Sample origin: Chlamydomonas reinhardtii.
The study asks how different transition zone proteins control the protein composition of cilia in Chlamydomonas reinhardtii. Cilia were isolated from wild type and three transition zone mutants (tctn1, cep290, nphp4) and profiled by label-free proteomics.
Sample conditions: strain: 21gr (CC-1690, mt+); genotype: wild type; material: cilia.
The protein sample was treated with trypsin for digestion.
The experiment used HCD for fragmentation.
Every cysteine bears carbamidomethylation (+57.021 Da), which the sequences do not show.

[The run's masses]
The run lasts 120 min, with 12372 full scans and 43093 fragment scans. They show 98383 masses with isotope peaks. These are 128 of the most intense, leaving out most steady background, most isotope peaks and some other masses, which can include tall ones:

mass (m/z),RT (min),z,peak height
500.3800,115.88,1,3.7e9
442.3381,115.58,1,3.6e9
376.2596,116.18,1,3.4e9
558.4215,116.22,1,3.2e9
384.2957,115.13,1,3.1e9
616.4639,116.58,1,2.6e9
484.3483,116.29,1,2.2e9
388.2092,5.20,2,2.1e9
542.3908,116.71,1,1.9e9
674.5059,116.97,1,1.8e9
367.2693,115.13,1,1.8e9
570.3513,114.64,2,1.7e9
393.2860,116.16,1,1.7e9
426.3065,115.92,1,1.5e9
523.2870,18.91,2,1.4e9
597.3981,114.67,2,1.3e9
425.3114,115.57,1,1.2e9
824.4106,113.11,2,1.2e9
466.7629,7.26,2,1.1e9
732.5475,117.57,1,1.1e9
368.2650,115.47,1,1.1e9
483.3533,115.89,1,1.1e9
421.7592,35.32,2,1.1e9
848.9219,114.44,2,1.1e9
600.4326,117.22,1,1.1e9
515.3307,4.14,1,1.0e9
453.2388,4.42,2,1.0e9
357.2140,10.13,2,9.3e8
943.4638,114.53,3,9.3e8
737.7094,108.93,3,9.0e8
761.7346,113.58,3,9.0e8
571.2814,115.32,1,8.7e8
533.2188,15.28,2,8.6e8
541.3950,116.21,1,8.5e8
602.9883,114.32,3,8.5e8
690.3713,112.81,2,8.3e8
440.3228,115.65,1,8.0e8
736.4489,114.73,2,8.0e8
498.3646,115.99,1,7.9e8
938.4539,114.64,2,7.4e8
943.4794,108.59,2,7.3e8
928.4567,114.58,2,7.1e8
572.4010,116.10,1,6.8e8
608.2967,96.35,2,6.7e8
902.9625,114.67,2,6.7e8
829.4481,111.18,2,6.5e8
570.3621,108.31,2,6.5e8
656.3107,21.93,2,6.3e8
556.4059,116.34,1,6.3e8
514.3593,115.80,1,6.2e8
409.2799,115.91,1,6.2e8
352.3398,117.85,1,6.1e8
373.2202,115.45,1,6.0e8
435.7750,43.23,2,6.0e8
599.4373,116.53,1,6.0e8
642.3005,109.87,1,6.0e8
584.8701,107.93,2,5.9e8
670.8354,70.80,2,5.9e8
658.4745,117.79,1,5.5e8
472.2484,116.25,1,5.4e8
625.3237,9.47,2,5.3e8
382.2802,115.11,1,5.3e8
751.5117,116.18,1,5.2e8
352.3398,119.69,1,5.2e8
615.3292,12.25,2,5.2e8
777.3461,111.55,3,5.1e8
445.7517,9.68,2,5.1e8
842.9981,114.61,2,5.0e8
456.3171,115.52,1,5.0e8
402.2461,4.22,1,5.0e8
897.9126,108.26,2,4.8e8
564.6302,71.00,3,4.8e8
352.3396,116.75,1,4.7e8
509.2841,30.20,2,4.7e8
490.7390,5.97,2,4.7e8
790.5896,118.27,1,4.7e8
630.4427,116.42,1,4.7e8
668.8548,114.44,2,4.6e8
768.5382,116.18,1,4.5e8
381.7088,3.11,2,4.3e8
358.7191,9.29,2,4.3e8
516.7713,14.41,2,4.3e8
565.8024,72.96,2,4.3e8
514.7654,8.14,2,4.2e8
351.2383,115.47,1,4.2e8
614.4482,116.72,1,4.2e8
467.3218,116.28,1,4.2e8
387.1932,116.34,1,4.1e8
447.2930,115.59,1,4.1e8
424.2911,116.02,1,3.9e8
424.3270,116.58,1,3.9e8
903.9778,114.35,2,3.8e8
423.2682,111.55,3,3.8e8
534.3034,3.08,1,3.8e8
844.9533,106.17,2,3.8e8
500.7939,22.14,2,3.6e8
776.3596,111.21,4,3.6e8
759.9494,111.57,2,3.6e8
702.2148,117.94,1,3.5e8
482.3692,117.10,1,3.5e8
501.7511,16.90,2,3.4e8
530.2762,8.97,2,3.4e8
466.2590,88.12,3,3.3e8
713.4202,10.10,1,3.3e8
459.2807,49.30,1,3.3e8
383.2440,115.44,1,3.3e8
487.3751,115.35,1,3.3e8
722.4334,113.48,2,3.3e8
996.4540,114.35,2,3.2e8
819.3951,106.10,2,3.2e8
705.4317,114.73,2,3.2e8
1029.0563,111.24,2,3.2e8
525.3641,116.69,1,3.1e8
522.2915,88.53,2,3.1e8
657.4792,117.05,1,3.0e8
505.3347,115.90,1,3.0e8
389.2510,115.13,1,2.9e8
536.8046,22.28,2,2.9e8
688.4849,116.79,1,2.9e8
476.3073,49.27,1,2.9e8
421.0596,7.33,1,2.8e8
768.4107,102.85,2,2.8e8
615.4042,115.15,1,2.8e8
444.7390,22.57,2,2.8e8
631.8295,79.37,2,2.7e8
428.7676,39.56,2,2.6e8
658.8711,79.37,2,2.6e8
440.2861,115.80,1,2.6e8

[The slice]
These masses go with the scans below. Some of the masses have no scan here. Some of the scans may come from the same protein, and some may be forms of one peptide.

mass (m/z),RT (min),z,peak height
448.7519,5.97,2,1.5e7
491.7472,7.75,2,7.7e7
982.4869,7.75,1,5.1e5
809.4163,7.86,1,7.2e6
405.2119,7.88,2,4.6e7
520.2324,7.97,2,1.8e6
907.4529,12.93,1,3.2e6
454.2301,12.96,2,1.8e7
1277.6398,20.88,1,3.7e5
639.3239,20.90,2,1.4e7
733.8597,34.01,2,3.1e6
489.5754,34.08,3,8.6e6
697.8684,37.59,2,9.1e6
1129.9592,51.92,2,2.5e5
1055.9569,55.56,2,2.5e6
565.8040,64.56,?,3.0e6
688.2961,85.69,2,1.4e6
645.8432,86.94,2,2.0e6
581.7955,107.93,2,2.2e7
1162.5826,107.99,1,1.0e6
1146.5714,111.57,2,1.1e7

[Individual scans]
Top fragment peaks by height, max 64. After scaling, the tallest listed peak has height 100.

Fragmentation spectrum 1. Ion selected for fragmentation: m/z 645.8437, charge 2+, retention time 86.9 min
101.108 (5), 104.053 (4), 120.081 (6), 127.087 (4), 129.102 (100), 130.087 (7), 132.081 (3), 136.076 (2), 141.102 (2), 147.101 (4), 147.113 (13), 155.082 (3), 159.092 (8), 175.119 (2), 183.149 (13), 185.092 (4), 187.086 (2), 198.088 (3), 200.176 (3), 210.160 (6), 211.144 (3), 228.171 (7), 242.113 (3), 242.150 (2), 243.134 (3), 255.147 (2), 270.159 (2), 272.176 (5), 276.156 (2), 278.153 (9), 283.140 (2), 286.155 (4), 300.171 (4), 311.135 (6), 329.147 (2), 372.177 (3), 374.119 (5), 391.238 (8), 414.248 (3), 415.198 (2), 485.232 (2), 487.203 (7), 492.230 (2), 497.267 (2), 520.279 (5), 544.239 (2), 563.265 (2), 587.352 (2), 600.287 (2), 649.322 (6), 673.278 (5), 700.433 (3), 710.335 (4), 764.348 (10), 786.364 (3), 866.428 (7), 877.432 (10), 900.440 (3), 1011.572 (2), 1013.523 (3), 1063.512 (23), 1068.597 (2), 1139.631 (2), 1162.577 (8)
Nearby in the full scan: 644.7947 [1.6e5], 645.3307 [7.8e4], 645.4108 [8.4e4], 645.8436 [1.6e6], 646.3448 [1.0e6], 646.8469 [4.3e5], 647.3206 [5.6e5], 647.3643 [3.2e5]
Ranking:
1. KVWLDEELMK 99%
Protein: Uncharacterized protein (CHLRE_06g261900v5, A8HXB8)
Fragment ions:
a1: 101.108
immonium M: 104.053
y1-H2O: 129.102
y1-NH3: 130.087
y1: 147.113
immonium W: 159.092
a2: 200.176
b2-H2O: 210.160
b2-NH3: 211.144
b2: 228.171
y2: 278.153
int EEL: 372.177
int DEE: 374.119
y3: 391.238
b3: 414.248
int WLD: 415.198
int LDEE: 487.203
y4: 520.279
int WLDE: 544.239
y5: 649.322
y6: 764.348
y7: 877.432
b7: 900.440
b8: 1013.523
y8: 1063.512
y9: 1162.577

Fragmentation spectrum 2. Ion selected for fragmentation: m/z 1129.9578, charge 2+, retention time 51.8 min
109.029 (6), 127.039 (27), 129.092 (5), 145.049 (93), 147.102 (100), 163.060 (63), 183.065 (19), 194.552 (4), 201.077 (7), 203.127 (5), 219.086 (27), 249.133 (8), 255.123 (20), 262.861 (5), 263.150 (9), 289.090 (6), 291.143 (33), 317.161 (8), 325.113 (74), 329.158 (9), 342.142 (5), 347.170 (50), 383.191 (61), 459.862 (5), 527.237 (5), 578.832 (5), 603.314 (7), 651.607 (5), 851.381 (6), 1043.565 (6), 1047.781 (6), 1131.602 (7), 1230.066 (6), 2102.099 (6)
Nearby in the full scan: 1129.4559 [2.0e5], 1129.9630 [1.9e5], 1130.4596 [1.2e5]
Ranking: no reliable match

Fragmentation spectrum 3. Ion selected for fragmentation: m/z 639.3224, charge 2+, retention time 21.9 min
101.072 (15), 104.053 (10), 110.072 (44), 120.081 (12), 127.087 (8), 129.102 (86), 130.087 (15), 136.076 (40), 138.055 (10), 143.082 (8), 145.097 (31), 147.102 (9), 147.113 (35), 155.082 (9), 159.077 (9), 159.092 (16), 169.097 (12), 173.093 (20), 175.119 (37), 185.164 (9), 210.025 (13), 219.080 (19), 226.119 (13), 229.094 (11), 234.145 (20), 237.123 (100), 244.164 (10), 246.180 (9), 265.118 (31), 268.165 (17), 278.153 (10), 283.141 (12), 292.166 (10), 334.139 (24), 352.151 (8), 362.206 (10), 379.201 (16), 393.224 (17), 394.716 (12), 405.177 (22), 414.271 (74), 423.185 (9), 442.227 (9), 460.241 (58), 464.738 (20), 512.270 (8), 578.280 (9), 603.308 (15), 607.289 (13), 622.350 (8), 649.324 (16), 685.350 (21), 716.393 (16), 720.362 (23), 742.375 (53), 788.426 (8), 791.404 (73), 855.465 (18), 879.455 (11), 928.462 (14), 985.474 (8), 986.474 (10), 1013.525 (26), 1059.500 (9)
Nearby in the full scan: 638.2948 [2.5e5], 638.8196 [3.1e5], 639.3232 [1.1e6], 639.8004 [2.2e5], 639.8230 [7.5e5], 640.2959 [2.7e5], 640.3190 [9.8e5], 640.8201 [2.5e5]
Ranking:
1. TYSAIGPQPESK 99%
Protein: Uncharacterized protein (CHLRE_06g261900v5, A8HXB8)
Fragment ions:
immonium Q: 101.072
y1-H2O: 129.102
y1-NH3: 130.087
immonium Y: 136.076
y1: 147.113
y2: 234.145
a2: 237.123
b2: 265.118
int IGP: 268.165
int GPQ: 283.141
b3-H2O: 334.139
b3: 352.151
b4-H2O: 405.177
b4: 423.185
y4-H2O: 442.227
y4: 460.241
y6: 685.350
y7: 742.375
y8: 855.465
y10: 1013.525

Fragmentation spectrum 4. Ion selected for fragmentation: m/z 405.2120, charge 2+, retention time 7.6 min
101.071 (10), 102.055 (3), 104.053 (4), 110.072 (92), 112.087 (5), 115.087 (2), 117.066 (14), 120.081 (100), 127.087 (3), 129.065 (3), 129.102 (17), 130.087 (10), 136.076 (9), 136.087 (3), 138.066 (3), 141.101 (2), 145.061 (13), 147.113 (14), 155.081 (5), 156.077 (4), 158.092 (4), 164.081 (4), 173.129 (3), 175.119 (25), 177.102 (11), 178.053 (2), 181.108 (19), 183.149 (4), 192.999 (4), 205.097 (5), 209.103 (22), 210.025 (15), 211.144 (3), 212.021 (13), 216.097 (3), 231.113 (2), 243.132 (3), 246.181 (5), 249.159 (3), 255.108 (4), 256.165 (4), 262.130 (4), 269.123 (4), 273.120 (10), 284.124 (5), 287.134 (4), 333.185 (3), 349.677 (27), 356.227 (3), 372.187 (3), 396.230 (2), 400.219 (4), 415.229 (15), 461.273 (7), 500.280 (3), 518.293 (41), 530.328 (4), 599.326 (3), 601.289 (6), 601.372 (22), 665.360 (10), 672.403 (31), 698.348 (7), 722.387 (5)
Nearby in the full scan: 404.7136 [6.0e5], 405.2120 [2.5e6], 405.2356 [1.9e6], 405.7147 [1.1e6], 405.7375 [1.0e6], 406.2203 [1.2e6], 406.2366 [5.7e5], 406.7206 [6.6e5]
Ranking:
1. SGFGSQVK 99%
Protein: Uncharacterized protein (CHLRE_06g261900v5, A8HXB8)
Fragment ions:
immonium Q: 101.071
a2: 117.066
immonium F: 120.081
y1-H2O: 129.102
y1-NH3: 130.087
b2: 145.061
y1: 147.113
y2: 246.181
int GSQ-H2O: 255.108
int GSQ: 273.120
y6^2: 333.185
y3-H2O: 356.227
int GSQV: 372.187
y4: 461.273
y5-H2O: 500.280
y5: 518.293
y6: 665.360
y7: 722.387

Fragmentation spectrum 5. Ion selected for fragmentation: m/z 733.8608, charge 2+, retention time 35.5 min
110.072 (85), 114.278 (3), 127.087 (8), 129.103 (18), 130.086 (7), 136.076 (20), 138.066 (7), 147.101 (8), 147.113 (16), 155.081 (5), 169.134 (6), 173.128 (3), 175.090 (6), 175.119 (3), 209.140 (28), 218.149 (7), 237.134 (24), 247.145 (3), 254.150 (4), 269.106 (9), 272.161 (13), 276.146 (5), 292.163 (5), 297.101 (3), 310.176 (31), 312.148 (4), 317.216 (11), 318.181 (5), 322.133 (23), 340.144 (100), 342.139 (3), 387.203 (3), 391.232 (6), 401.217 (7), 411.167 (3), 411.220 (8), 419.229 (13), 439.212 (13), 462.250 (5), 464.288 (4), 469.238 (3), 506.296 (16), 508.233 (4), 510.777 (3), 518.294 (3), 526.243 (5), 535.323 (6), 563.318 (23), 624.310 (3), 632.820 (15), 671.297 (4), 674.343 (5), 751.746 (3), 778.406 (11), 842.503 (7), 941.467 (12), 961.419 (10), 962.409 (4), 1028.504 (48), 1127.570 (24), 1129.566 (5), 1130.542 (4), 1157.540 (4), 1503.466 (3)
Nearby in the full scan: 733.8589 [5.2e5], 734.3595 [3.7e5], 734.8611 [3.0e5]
Ranking:
1. AMHVSYSQGPVYK 99%
Protein: Uncharacterized protein (CHLRE_06g261900v5, A8HXB8)
Fragment ions:
immonium H: 110.072
int GP-CO: 127.087
y1-H2O: 129.103
y1-NH3: 130.086
immonium Y: 136.076
y1: 147.113
int GP: 155.081
a2: 175.090
int HV-CO: 209.140
int HV: 237.134
int GPV: 254.150
int MH: 269.106
y2-H2O: 292.163
y2: 310.176
a3: 312.148
b3-H2O: 322.133
b3: 340.144
y3-H2O: 391.232
a4: 411.220
b4: 439.212
y4: 506.296
b5-H2O: 508.233
b5: 526.243
y5: 563.318
y11-NH3^2: 624.310
y11^2: 632.820
b6-H2O: 671.297
y6-NH3: 674.343
y7: 778.406
y8: 941.467
b9: 961.419
y9: 1028.504
y10: 1127.570
b11: 1157.540

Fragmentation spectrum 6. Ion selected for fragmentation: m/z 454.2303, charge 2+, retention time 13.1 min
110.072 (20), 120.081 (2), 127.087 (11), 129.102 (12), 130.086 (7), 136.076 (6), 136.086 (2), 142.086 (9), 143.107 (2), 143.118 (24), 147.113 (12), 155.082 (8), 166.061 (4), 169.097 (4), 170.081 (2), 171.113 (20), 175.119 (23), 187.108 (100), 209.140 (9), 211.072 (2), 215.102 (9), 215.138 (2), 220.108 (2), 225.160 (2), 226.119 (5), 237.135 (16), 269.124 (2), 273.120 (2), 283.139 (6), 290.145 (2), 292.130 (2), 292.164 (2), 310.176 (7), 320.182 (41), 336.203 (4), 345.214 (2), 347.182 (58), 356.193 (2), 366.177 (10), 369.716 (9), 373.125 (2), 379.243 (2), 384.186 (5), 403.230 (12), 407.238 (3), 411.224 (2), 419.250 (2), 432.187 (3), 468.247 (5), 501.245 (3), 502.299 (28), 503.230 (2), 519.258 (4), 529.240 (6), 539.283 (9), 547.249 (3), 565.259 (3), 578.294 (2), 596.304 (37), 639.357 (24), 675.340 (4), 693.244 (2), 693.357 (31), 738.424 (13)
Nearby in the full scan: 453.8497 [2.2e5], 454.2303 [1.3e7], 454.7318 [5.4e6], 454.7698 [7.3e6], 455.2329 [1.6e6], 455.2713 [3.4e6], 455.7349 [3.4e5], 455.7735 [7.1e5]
Ranking:
1. DVPGAGTYK 99%
Protein: Uncharacterized protein (CHLRE_06g261900v5, A8HXB8)
Fragment ions:
int PG-CO: 127.087
y1-H2O: 129.102
y1-NH3: 130.086
immonium Y: 136.076
y1: 147.113
int PG: 155.082
a2: 187.108
b2: 215.102
int PGA: 226.119
int PGAG: 283.139
y6-NH3^2: 290.145
y2-H2O: 292.164
y2: 310.176
y7^2: 347.182
int PGAGT: 384.186
y3: 411.224
y4: 468.247
y5: 539.283
int PGAGTY: 547.249
y6-H2O: 578.294
y6: 596.304
y7-H2O: 675.340
y7: 693.357
Likely also present: AVVHVIDR, 2+, precursor 454.77. Ions: b2 171.113, y1 175.119, y3 403.230, b4 407.238, y4 502.299, y5 639.357, y6 738.424

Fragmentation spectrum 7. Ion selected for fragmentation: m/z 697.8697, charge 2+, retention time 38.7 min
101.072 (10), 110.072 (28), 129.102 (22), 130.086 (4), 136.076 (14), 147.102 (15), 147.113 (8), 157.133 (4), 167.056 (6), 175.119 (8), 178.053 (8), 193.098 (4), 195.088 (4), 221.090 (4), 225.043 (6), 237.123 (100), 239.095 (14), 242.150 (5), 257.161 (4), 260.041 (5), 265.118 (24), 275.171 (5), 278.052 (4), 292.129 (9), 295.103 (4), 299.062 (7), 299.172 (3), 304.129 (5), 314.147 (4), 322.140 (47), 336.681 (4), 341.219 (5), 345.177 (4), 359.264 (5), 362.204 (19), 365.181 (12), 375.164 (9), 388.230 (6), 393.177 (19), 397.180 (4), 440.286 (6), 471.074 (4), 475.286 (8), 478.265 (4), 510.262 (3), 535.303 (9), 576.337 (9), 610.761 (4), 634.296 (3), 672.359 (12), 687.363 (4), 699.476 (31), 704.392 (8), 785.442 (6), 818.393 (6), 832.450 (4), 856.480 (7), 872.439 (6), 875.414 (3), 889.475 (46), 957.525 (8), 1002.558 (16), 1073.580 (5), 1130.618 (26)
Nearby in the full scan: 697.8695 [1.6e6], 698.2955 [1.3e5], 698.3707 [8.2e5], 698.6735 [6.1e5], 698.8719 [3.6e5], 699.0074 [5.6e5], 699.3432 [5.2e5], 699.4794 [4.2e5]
Ranking:
1. TYGAIGQQTLSQK 99%
Protein: Uncharacterized protein (CHLRE_06g261900v5, A8HXB8)
Fragment ions:
immonium Q: 101.072
y1-H2O: 129.102
y1-NH3: 130.086
immonium Y: 136.076
y1: 147.113
a2: 237.123
int GAI: 242.150
y2-H2O: 257.161
b2: 265.118
y2: 275.171
int YGA: 292.129
int IGQ: 299.172
b3-H2O: 304.129
int GQQ: 314.147
b3: 322.140
y3-NH3: 345.177
y3: 362.204
a4: 365.181
b4-H2O: 375.164
b4: 393.177
y4: 475.286
y5: 576.337
y6-NH3: 687.363
y6: 704.392
y7: 832.450
y8-NH3: 872.439
y8: 889.475
y9: 1002.558
y11: 1130.618
Likely also present: KSENPEEEGHTALHFAAAR, 3+, precursor 698.67. Ions: y1 175.119, y4 388.230, y6 672.359, y7 785.442, y8 856.480, y9 957.525

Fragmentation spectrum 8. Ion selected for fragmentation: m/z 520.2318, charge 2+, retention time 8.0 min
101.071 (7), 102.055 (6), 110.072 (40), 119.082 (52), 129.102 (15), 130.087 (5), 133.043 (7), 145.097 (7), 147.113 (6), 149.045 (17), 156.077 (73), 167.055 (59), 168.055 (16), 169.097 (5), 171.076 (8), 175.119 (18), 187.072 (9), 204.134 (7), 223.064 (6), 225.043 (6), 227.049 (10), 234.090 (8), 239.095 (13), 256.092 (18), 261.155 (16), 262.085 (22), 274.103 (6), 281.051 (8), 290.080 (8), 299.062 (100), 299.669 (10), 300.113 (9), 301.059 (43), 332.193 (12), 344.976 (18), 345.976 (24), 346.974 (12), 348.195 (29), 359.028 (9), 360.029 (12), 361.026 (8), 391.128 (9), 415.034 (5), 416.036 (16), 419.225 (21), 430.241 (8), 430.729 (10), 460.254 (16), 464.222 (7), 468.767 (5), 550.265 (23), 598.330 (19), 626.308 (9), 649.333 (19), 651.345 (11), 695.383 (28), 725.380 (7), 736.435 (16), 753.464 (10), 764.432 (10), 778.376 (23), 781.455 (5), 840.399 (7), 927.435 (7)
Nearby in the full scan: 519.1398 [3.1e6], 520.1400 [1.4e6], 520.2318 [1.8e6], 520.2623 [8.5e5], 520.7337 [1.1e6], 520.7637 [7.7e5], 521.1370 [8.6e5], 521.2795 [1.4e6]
Ranking:
1. TCEVMSAGGK 99%
Protein: Uncharacterized protein (CHLRE_02g107850v5, A8I3T3)
Fragment ions:
immonium E: 102.055
y1-H2O: 129.102
y1-NH3: 130.087
immonium C(cam): 133.043
y1: 147.113
y2: 204.134
a2: 234.090
y3: 261.155
b2: 262.085
y4: 332.193
b3: 391.128
y5: 419.225
y6: 550.265
y7: 649.333
y8: 778.376

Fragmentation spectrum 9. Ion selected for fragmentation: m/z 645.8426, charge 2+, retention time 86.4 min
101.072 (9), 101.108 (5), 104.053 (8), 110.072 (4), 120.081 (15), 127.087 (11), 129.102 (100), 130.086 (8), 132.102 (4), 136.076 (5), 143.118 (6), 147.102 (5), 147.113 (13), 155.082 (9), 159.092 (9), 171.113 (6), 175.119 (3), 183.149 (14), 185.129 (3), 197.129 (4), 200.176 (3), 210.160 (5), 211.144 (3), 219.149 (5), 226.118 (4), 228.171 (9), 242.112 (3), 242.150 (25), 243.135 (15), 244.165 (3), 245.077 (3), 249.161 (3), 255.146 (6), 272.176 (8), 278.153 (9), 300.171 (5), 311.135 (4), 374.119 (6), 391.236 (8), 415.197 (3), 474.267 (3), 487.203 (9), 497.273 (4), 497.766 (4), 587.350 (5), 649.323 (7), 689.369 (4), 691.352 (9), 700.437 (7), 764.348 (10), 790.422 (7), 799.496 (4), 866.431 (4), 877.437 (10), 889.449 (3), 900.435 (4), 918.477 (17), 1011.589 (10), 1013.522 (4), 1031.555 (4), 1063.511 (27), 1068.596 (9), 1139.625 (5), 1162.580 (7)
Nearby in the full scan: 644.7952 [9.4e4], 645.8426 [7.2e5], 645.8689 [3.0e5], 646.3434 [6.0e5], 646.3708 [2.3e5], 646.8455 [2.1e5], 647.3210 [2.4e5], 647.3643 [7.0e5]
The same precursor as scan 1. The peaks in common include that scan's y1, y2, y3, y5, y6, y7, y8 and y9.
Ranking:
1. KVWLDEELMK 99%
Protein: Uncharacterized protein (CHLRE_06g261900v5, A8HXB8)
Fragment ions:
a1: 101.108
immonium M: 104.053
y1-H2O: 129.102
y1-NH3: 130.086
y1: 147.113
immonium W: 159.092
a2: 200.176
b2-H2O: 210.160
b2-NH3: 211.144
b2: 228.171
y2: 278.153
int DEE: 374.119
y3: 391.236
int WLD: 415.197
int LDEE: 487.203
y5: 649.323
y6: 764.348
y7: 877.437
b8: 1013.522
y8: 1063.511
y9: 1162.580

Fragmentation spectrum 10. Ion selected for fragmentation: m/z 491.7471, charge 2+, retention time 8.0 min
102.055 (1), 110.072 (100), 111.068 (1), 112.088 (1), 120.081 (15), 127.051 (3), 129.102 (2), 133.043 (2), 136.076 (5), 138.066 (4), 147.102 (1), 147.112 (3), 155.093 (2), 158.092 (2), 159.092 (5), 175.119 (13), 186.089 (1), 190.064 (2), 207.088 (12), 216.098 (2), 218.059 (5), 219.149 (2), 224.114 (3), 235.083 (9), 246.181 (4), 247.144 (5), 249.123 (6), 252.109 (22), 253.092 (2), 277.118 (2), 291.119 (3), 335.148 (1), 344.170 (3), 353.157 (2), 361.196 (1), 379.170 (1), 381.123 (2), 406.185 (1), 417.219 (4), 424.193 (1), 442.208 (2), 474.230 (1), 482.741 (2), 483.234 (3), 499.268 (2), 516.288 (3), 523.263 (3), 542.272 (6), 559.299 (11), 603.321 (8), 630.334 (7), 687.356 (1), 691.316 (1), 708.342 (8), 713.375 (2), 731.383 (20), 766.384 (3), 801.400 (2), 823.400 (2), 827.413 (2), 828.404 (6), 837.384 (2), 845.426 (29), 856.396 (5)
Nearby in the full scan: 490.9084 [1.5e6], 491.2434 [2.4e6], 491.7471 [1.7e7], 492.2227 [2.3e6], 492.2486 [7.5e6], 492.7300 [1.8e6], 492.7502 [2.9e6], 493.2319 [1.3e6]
Ranking:
1. HNTAPTWR 99%
Protein: Uncharacterized protein (CHLRE_06g261900v5, A8HXB8)
Fragment ions:
immonium H: 110.072
immonium R-NH3: 112.088
y1-NH3: 158.092
immonium W: 159.092
y1: 175.119
int NT: 216.098
a2: 224.114
b2-NH3: 235.083
b2: 252.109
b3-H2O: 335.148
y2-NH3: 344.170
b3: 353.157
y2: 361.196
b4-H2O: 406.185
b4: 424.193
precursor-H2O^2: 482.741
precursor-NH3^2: 483.234
y4-NH3: 542.272
y4: 559.299
y5: 630.334
y6-H2O: 713.375
y6: 731.383
y7-H2O: 827.413
y7-NH3: 828.404
y7: 845.426

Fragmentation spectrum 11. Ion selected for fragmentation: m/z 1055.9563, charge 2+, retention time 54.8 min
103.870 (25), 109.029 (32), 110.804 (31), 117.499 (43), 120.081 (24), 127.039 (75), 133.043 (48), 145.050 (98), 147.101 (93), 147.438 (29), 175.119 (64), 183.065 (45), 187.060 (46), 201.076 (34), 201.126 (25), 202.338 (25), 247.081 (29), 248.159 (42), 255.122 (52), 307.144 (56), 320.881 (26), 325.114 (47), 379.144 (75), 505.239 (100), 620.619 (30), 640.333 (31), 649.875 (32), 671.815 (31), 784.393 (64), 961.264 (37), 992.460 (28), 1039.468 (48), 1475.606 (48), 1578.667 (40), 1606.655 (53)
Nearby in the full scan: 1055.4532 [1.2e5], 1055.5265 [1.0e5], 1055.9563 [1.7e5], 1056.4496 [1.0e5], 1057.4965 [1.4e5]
Ranking: none found

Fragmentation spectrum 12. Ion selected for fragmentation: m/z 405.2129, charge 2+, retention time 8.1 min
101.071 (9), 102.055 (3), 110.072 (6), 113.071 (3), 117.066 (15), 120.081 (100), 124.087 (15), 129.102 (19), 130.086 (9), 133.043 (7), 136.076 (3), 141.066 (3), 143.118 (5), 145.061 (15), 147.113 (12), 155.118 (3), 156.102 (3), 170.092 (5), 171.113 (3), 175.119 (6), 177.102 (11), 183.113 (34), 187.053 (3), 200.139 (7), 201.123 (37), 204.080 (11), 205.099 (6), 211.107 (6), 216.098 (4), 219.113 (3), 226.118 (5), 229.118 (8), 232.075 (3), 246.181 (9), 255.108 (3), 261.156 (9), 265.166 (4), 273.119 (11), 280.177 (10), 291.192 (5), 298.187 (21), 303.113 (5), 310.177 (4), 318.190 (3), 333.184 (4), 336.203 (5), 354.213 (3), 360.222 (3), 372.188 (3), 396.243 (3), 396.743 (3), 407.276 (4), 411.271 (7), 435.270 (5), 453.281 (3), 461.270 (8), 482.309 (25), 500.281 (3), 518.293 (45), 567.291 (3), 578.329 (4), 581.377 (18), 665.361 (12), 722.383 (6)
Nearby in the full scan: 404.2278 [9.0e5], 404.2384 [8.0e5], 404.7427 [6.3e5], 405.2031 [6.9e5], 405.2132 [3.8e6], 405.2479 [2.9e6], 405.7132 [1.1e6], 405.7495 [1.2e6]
Same precursor as scan 4. Recurring here: that scan's b2, y1, y2, y4, y5, y6, y6^2 and y7.
Ranking:
1. SGFGSQVK 99%
Protein: Uncharacterized protein (CHLRE_06g261900v5, A8HXB8)
Fragment ions:
immonium Q: 101.071
a2: 117.066
immonium F: 120.081
y1-H2O: 129.102
y1-NH3: 130.086
b2: 145.061
y1: 147.113
y2: 246.181
int GSQ-H2O: 255.108
int GSQ: 273.119
y6^2: 333.184
int GSQV: 372.188
y4: 461.270
y5-H2O: 500.281
y5: 518.293
y6: 665.361
y7: 722.383

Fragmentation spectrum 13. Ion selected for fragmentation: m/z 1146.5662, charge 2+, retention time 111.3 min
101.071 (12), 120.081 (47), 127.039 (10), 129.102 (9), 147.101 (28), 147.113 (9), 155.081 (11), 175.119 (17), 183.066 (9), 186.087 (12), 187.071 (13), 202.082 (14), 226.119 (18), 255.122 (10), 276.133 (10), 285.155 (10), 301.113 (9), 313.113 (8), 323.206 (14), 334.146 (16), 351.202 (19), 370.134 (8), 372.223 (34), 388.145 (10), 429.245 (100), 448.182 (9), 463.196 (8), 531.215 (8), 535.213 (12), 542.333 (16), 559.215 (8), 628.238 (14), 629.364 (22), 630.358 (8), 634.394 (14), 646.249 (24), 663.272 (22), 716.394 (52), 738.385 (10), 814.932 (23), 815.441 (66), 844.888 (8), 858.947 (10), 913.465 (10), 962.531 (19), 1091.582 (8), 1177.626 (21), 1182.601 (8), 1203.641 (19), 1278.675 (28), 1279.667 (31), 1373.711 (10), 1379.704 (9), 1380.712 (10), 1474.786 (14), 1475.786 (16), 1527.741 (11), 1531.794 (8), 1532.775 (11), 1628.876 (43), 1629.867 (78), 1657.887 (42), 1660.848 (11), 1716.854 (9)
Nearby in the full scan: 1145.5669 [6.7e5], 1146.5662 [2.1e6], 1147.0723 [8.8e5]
Ranking:
1. GAFGENSPGPVTSQ(deam)FVSSIGPQK 35%
2. GAFGENSPGPVTSQFVSSIGPQK selected as M+1 30%
3. GAFGEN(deam)SPGPVTSQFVSSIGPQK 10%
Protein: Uncharacterized protein (CHLRE_06g261900v5, A8HXB8), if the peptide is right
Fragment ions (first sequence):
a2: 101.071
immonium F: 120.081
y1-H2O: 129.102
y1: 147.113
int PG: 155.081
int GE: 187.071
int NS: 202.082
int PQ: 226.119
b3: 276.133
int GEN: 301.113
int PGPV: 351.202
y3: 372.223
int GENS: 388.145
y4: 429.245
int FGEN: 448.182
y5: 542.333
b6-NH3: 559.215
y6: 629.364
b7-NH3: 646.249
b7: 663.272
y7: 716.394
y14^2: 738.385
y16^2: 815.441
y17^2: 858.947
y9: 962.531
y10: 1091.582
y12: 1279.667
y14: 1475.786
y15: 1532.775
y16: 1629.867
y17: 1716.854

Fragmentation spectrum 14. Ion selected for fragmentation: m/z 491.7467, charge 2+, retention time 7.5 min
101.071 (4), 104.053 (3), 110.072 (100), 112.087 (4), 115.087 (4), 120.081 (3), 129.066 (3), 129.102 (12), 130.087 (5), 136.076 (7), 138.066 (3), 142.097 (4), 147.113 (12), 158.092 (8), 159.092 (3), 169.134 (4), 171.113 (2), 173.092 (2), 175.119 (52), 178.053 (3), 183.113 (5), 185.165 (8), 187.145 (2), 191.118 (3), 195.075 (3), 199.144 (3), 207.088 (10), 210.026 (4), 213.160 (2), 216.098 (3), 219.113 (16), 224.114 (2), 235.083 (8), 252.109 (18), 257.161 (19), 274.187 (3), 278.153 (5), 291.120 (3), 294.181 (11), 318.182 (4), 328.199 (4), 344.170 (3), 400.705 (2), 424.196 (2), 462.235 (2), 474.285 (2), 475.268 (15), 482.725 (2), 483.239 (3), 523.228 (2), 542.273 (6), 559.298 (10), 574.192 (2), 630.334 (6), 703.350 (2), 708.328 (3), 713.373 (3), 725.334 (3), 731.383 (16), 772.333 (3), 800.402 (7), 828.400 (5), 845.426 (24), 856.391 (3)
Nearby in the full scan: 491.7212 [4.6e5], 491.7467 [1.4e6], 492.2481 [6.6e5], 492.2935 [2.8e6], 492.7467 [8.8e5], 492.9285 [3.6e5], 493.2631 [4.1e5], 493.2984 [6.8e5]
Same precursor as scan 10. Shared peaks include scan 10's b2, b4, y1, y4, y5, y6 and y7.
Ranking:
1. HNTAPTWR 99%
Protein: Uncharacterized protein (CHLRE_06g261900v5, A8HXB8)
Fragment ions:
immonium H: 110.072
immonium R-NH3: 112.087
y1-NH3: 158.092
immonium W: 159.092
int TA: 173.092
y1: 175.119
int NT: 216.098
a2: 224.114
b2-NH3: 235.083
b2: 252.109
y2-NH3: 344.170
b4: 424.196
y4-NH3: 542.273
y4: 559.298
y5: 630.334
y6-H2O: 713.373
y6: 731.383
y7-NH3: 828.400
y7: 845.426

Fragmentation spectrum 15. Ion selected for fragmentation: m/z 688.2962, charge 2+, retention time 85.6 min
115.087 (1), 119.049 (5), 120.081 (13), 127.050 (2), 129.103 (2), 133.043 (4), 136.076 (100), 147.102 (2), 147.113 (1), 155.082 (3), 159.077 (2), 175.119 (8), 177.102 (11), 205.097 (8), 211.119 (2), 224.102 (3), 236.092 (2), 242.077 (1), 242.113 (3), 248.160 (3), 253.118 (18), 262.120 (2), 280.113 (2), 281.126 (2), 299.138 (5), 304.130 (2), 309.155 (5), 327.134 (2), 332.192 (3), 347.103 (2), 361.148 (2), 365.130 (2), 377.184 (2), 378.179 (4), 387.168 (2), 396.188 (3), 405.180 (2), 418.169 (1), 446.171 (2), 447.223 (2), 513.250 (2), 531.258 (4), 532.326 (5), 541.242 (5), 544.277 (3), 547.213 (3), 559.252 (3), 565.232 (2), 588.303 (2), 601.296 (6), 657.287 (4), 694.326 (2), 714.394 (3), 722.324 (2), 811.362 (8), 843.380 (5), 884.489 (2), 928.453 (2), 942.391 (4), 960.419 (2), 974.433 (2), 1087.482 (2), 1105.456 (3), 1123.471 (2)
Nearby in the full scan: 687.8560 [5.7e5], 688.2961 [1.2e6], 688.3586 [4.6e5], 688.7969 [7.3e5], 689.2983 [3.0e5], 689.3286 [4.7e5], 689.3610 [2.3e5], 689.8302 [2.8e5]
Ranking:
1. GFGSDTPGPGSYYA 90%
Protein: Uncharacterized protein (CHLRE_06g261900v5, A8HXB8)
Fragment ions:
immonium F: 120.081
immonium Y: 136.076
int PG: 155.082
a2: 177.102
b2: 205.097
int PGS-H2O: 224.102
int PGS: 242.113
y2: 253.118
b3: 262.120
int YY-CO: 299.138
int PGPG: 309.155
int YY: 327.134
int PGPGS: 396.188
int PGSY: 405.180
b5-H2O: 446.171
b6-H2O: 547.213
int PGPGSY: 559.252
b6: 565.232
y6: 657.287
y8: 811.362
b11-H2O: 942.391
b12-H2O: 1105.456
b12: 1123.471

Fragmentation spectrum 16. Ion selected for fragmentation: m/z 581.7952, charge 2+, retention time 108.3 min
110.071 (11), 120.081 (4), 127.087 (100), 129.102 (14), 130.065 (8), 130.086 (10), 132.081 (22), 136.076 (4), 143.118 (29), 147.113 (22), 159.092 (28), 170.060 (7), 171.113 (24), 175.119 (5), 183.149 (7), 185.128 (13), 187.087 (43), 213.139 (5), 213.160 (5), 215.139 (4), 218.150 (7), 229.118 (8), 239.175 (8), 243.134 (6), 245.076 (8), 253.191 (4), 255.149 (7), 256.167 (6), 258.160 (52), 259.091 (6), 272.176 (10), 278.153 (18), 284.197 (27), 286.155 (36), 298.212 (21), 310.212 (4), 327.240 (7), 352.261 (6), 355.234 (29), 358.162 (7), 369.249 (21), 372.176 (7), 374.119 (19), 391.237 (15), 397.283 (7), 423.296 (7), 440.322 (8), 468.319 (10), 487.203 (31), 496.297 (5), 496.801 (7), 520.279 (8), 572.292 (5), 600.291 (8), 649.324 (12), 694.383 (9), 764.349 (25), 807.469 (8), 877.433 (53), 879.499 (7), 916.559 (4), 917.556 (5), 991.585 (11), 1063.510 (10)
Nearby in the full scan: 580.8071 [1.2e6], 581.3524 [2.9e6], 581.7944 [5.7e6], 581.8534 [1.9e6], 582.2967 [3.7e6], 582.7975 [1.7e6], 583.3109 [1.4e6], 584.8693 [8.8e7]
Against scan 9, this peptide measures about 128.09 Da lighter. Shared peaks include scan 9's y1, y2, y3, y5, y6, y7 and y8.
Ranking:
1. VWLDEELMK 99%
Protein: Uncharacterized protein (CHLRE_06g261900v5, A8HXB8)
Fragment ions:
y1-H2O: 129.102
y1-NH3: 130.086
y1: 147.113
immonium W: 159.092
a2: 258.160
y2: 278.153
b2: 286.155
int LDE: 358.162
int EEL: 372.176
int DEE: 374.119
y3: 391.237
int LDEE: 487.203
y4: 520.279
y5: 649.324
y6: 764.349
y7: 877.433
y8: 1063.510

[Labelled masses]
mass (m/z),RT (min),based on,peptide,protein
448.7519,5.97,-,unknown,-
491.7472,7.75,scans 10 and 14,HNTAPTWR,Uncharacterized protein (A8HXB8)
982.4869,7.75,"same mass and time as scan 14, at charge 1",HNTAPTWR,Uncharacterized protein (A8HXB8)
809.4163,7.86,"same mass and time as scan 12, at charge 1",SGFGSQVK,Uncharacterized protein (A8HXB8)
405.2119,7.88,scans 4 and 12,SGFGSQVK,Uncharacterized protein (A8HXB8)
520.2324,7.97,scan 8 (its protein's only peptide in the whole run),TCEVMSAGGK,Uncharacterized protein (A8I3T3) (rests on one peptide)
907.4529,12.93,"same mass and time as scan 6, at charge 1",DVPGAGTYK,Uncharacterized protein (A8HXB8)
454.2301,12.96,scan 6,DVPGAGTYK,Uncharacterized protein (A8HXB8)
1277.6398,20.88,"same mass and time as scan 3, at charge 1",TYSAIGPQPESK,Uncharacterized protein (A8HXB8)
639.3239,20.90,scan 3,TYSAIGPQPESK,Uncharacterized protein (A8HXB8)
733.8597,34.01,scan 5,AMHVSYSQGPVYK,Uncharacterized protein (A8HXB8)
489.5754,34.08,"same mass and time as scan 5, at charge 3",AMHVSYSQGPVYK,Uncharacterized protein (A8HXB8)
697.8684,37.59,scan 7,TYGAIGQQTLSQK,Uncharacterized protein (A8HXB8)
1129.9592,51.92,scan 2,unknown,-
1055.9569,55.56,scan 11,unknown,-
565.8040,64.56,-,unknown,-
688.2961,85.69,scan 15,GFGSDTPGPGSYYA,Uncharacterized protein (A8HXB8)
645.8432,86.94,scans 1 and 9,KVWLDEELMK,Uncharacterized protein (A8HXB8)
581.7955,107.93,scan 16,VWLDEELMK,Uncharacterized protein (A8HXB8)
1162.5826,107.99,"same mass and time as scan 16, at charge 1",VWLDEELMK,Uncharacterized protein (A8HXB8)
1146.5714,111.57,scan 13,GAFGENSPGPVTSQ(deam)FVSSIGPQK (only a guess),"Uncharacterized protein (A8HXB8), if the peptide is right"

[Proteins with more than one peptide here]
- Scans 1, 3, 4, 5, 6, 7, 9, 10, 12, 14, 15 and 16: 9 peptides of Uncharacterized protein (CHLRE_06g261900v5, A8HXB8). These scans cover residues 13-20, 51-75, 135-144, 171-178, 193-214 and 284-297 of its 297 residues. Scan 13 may belong here too.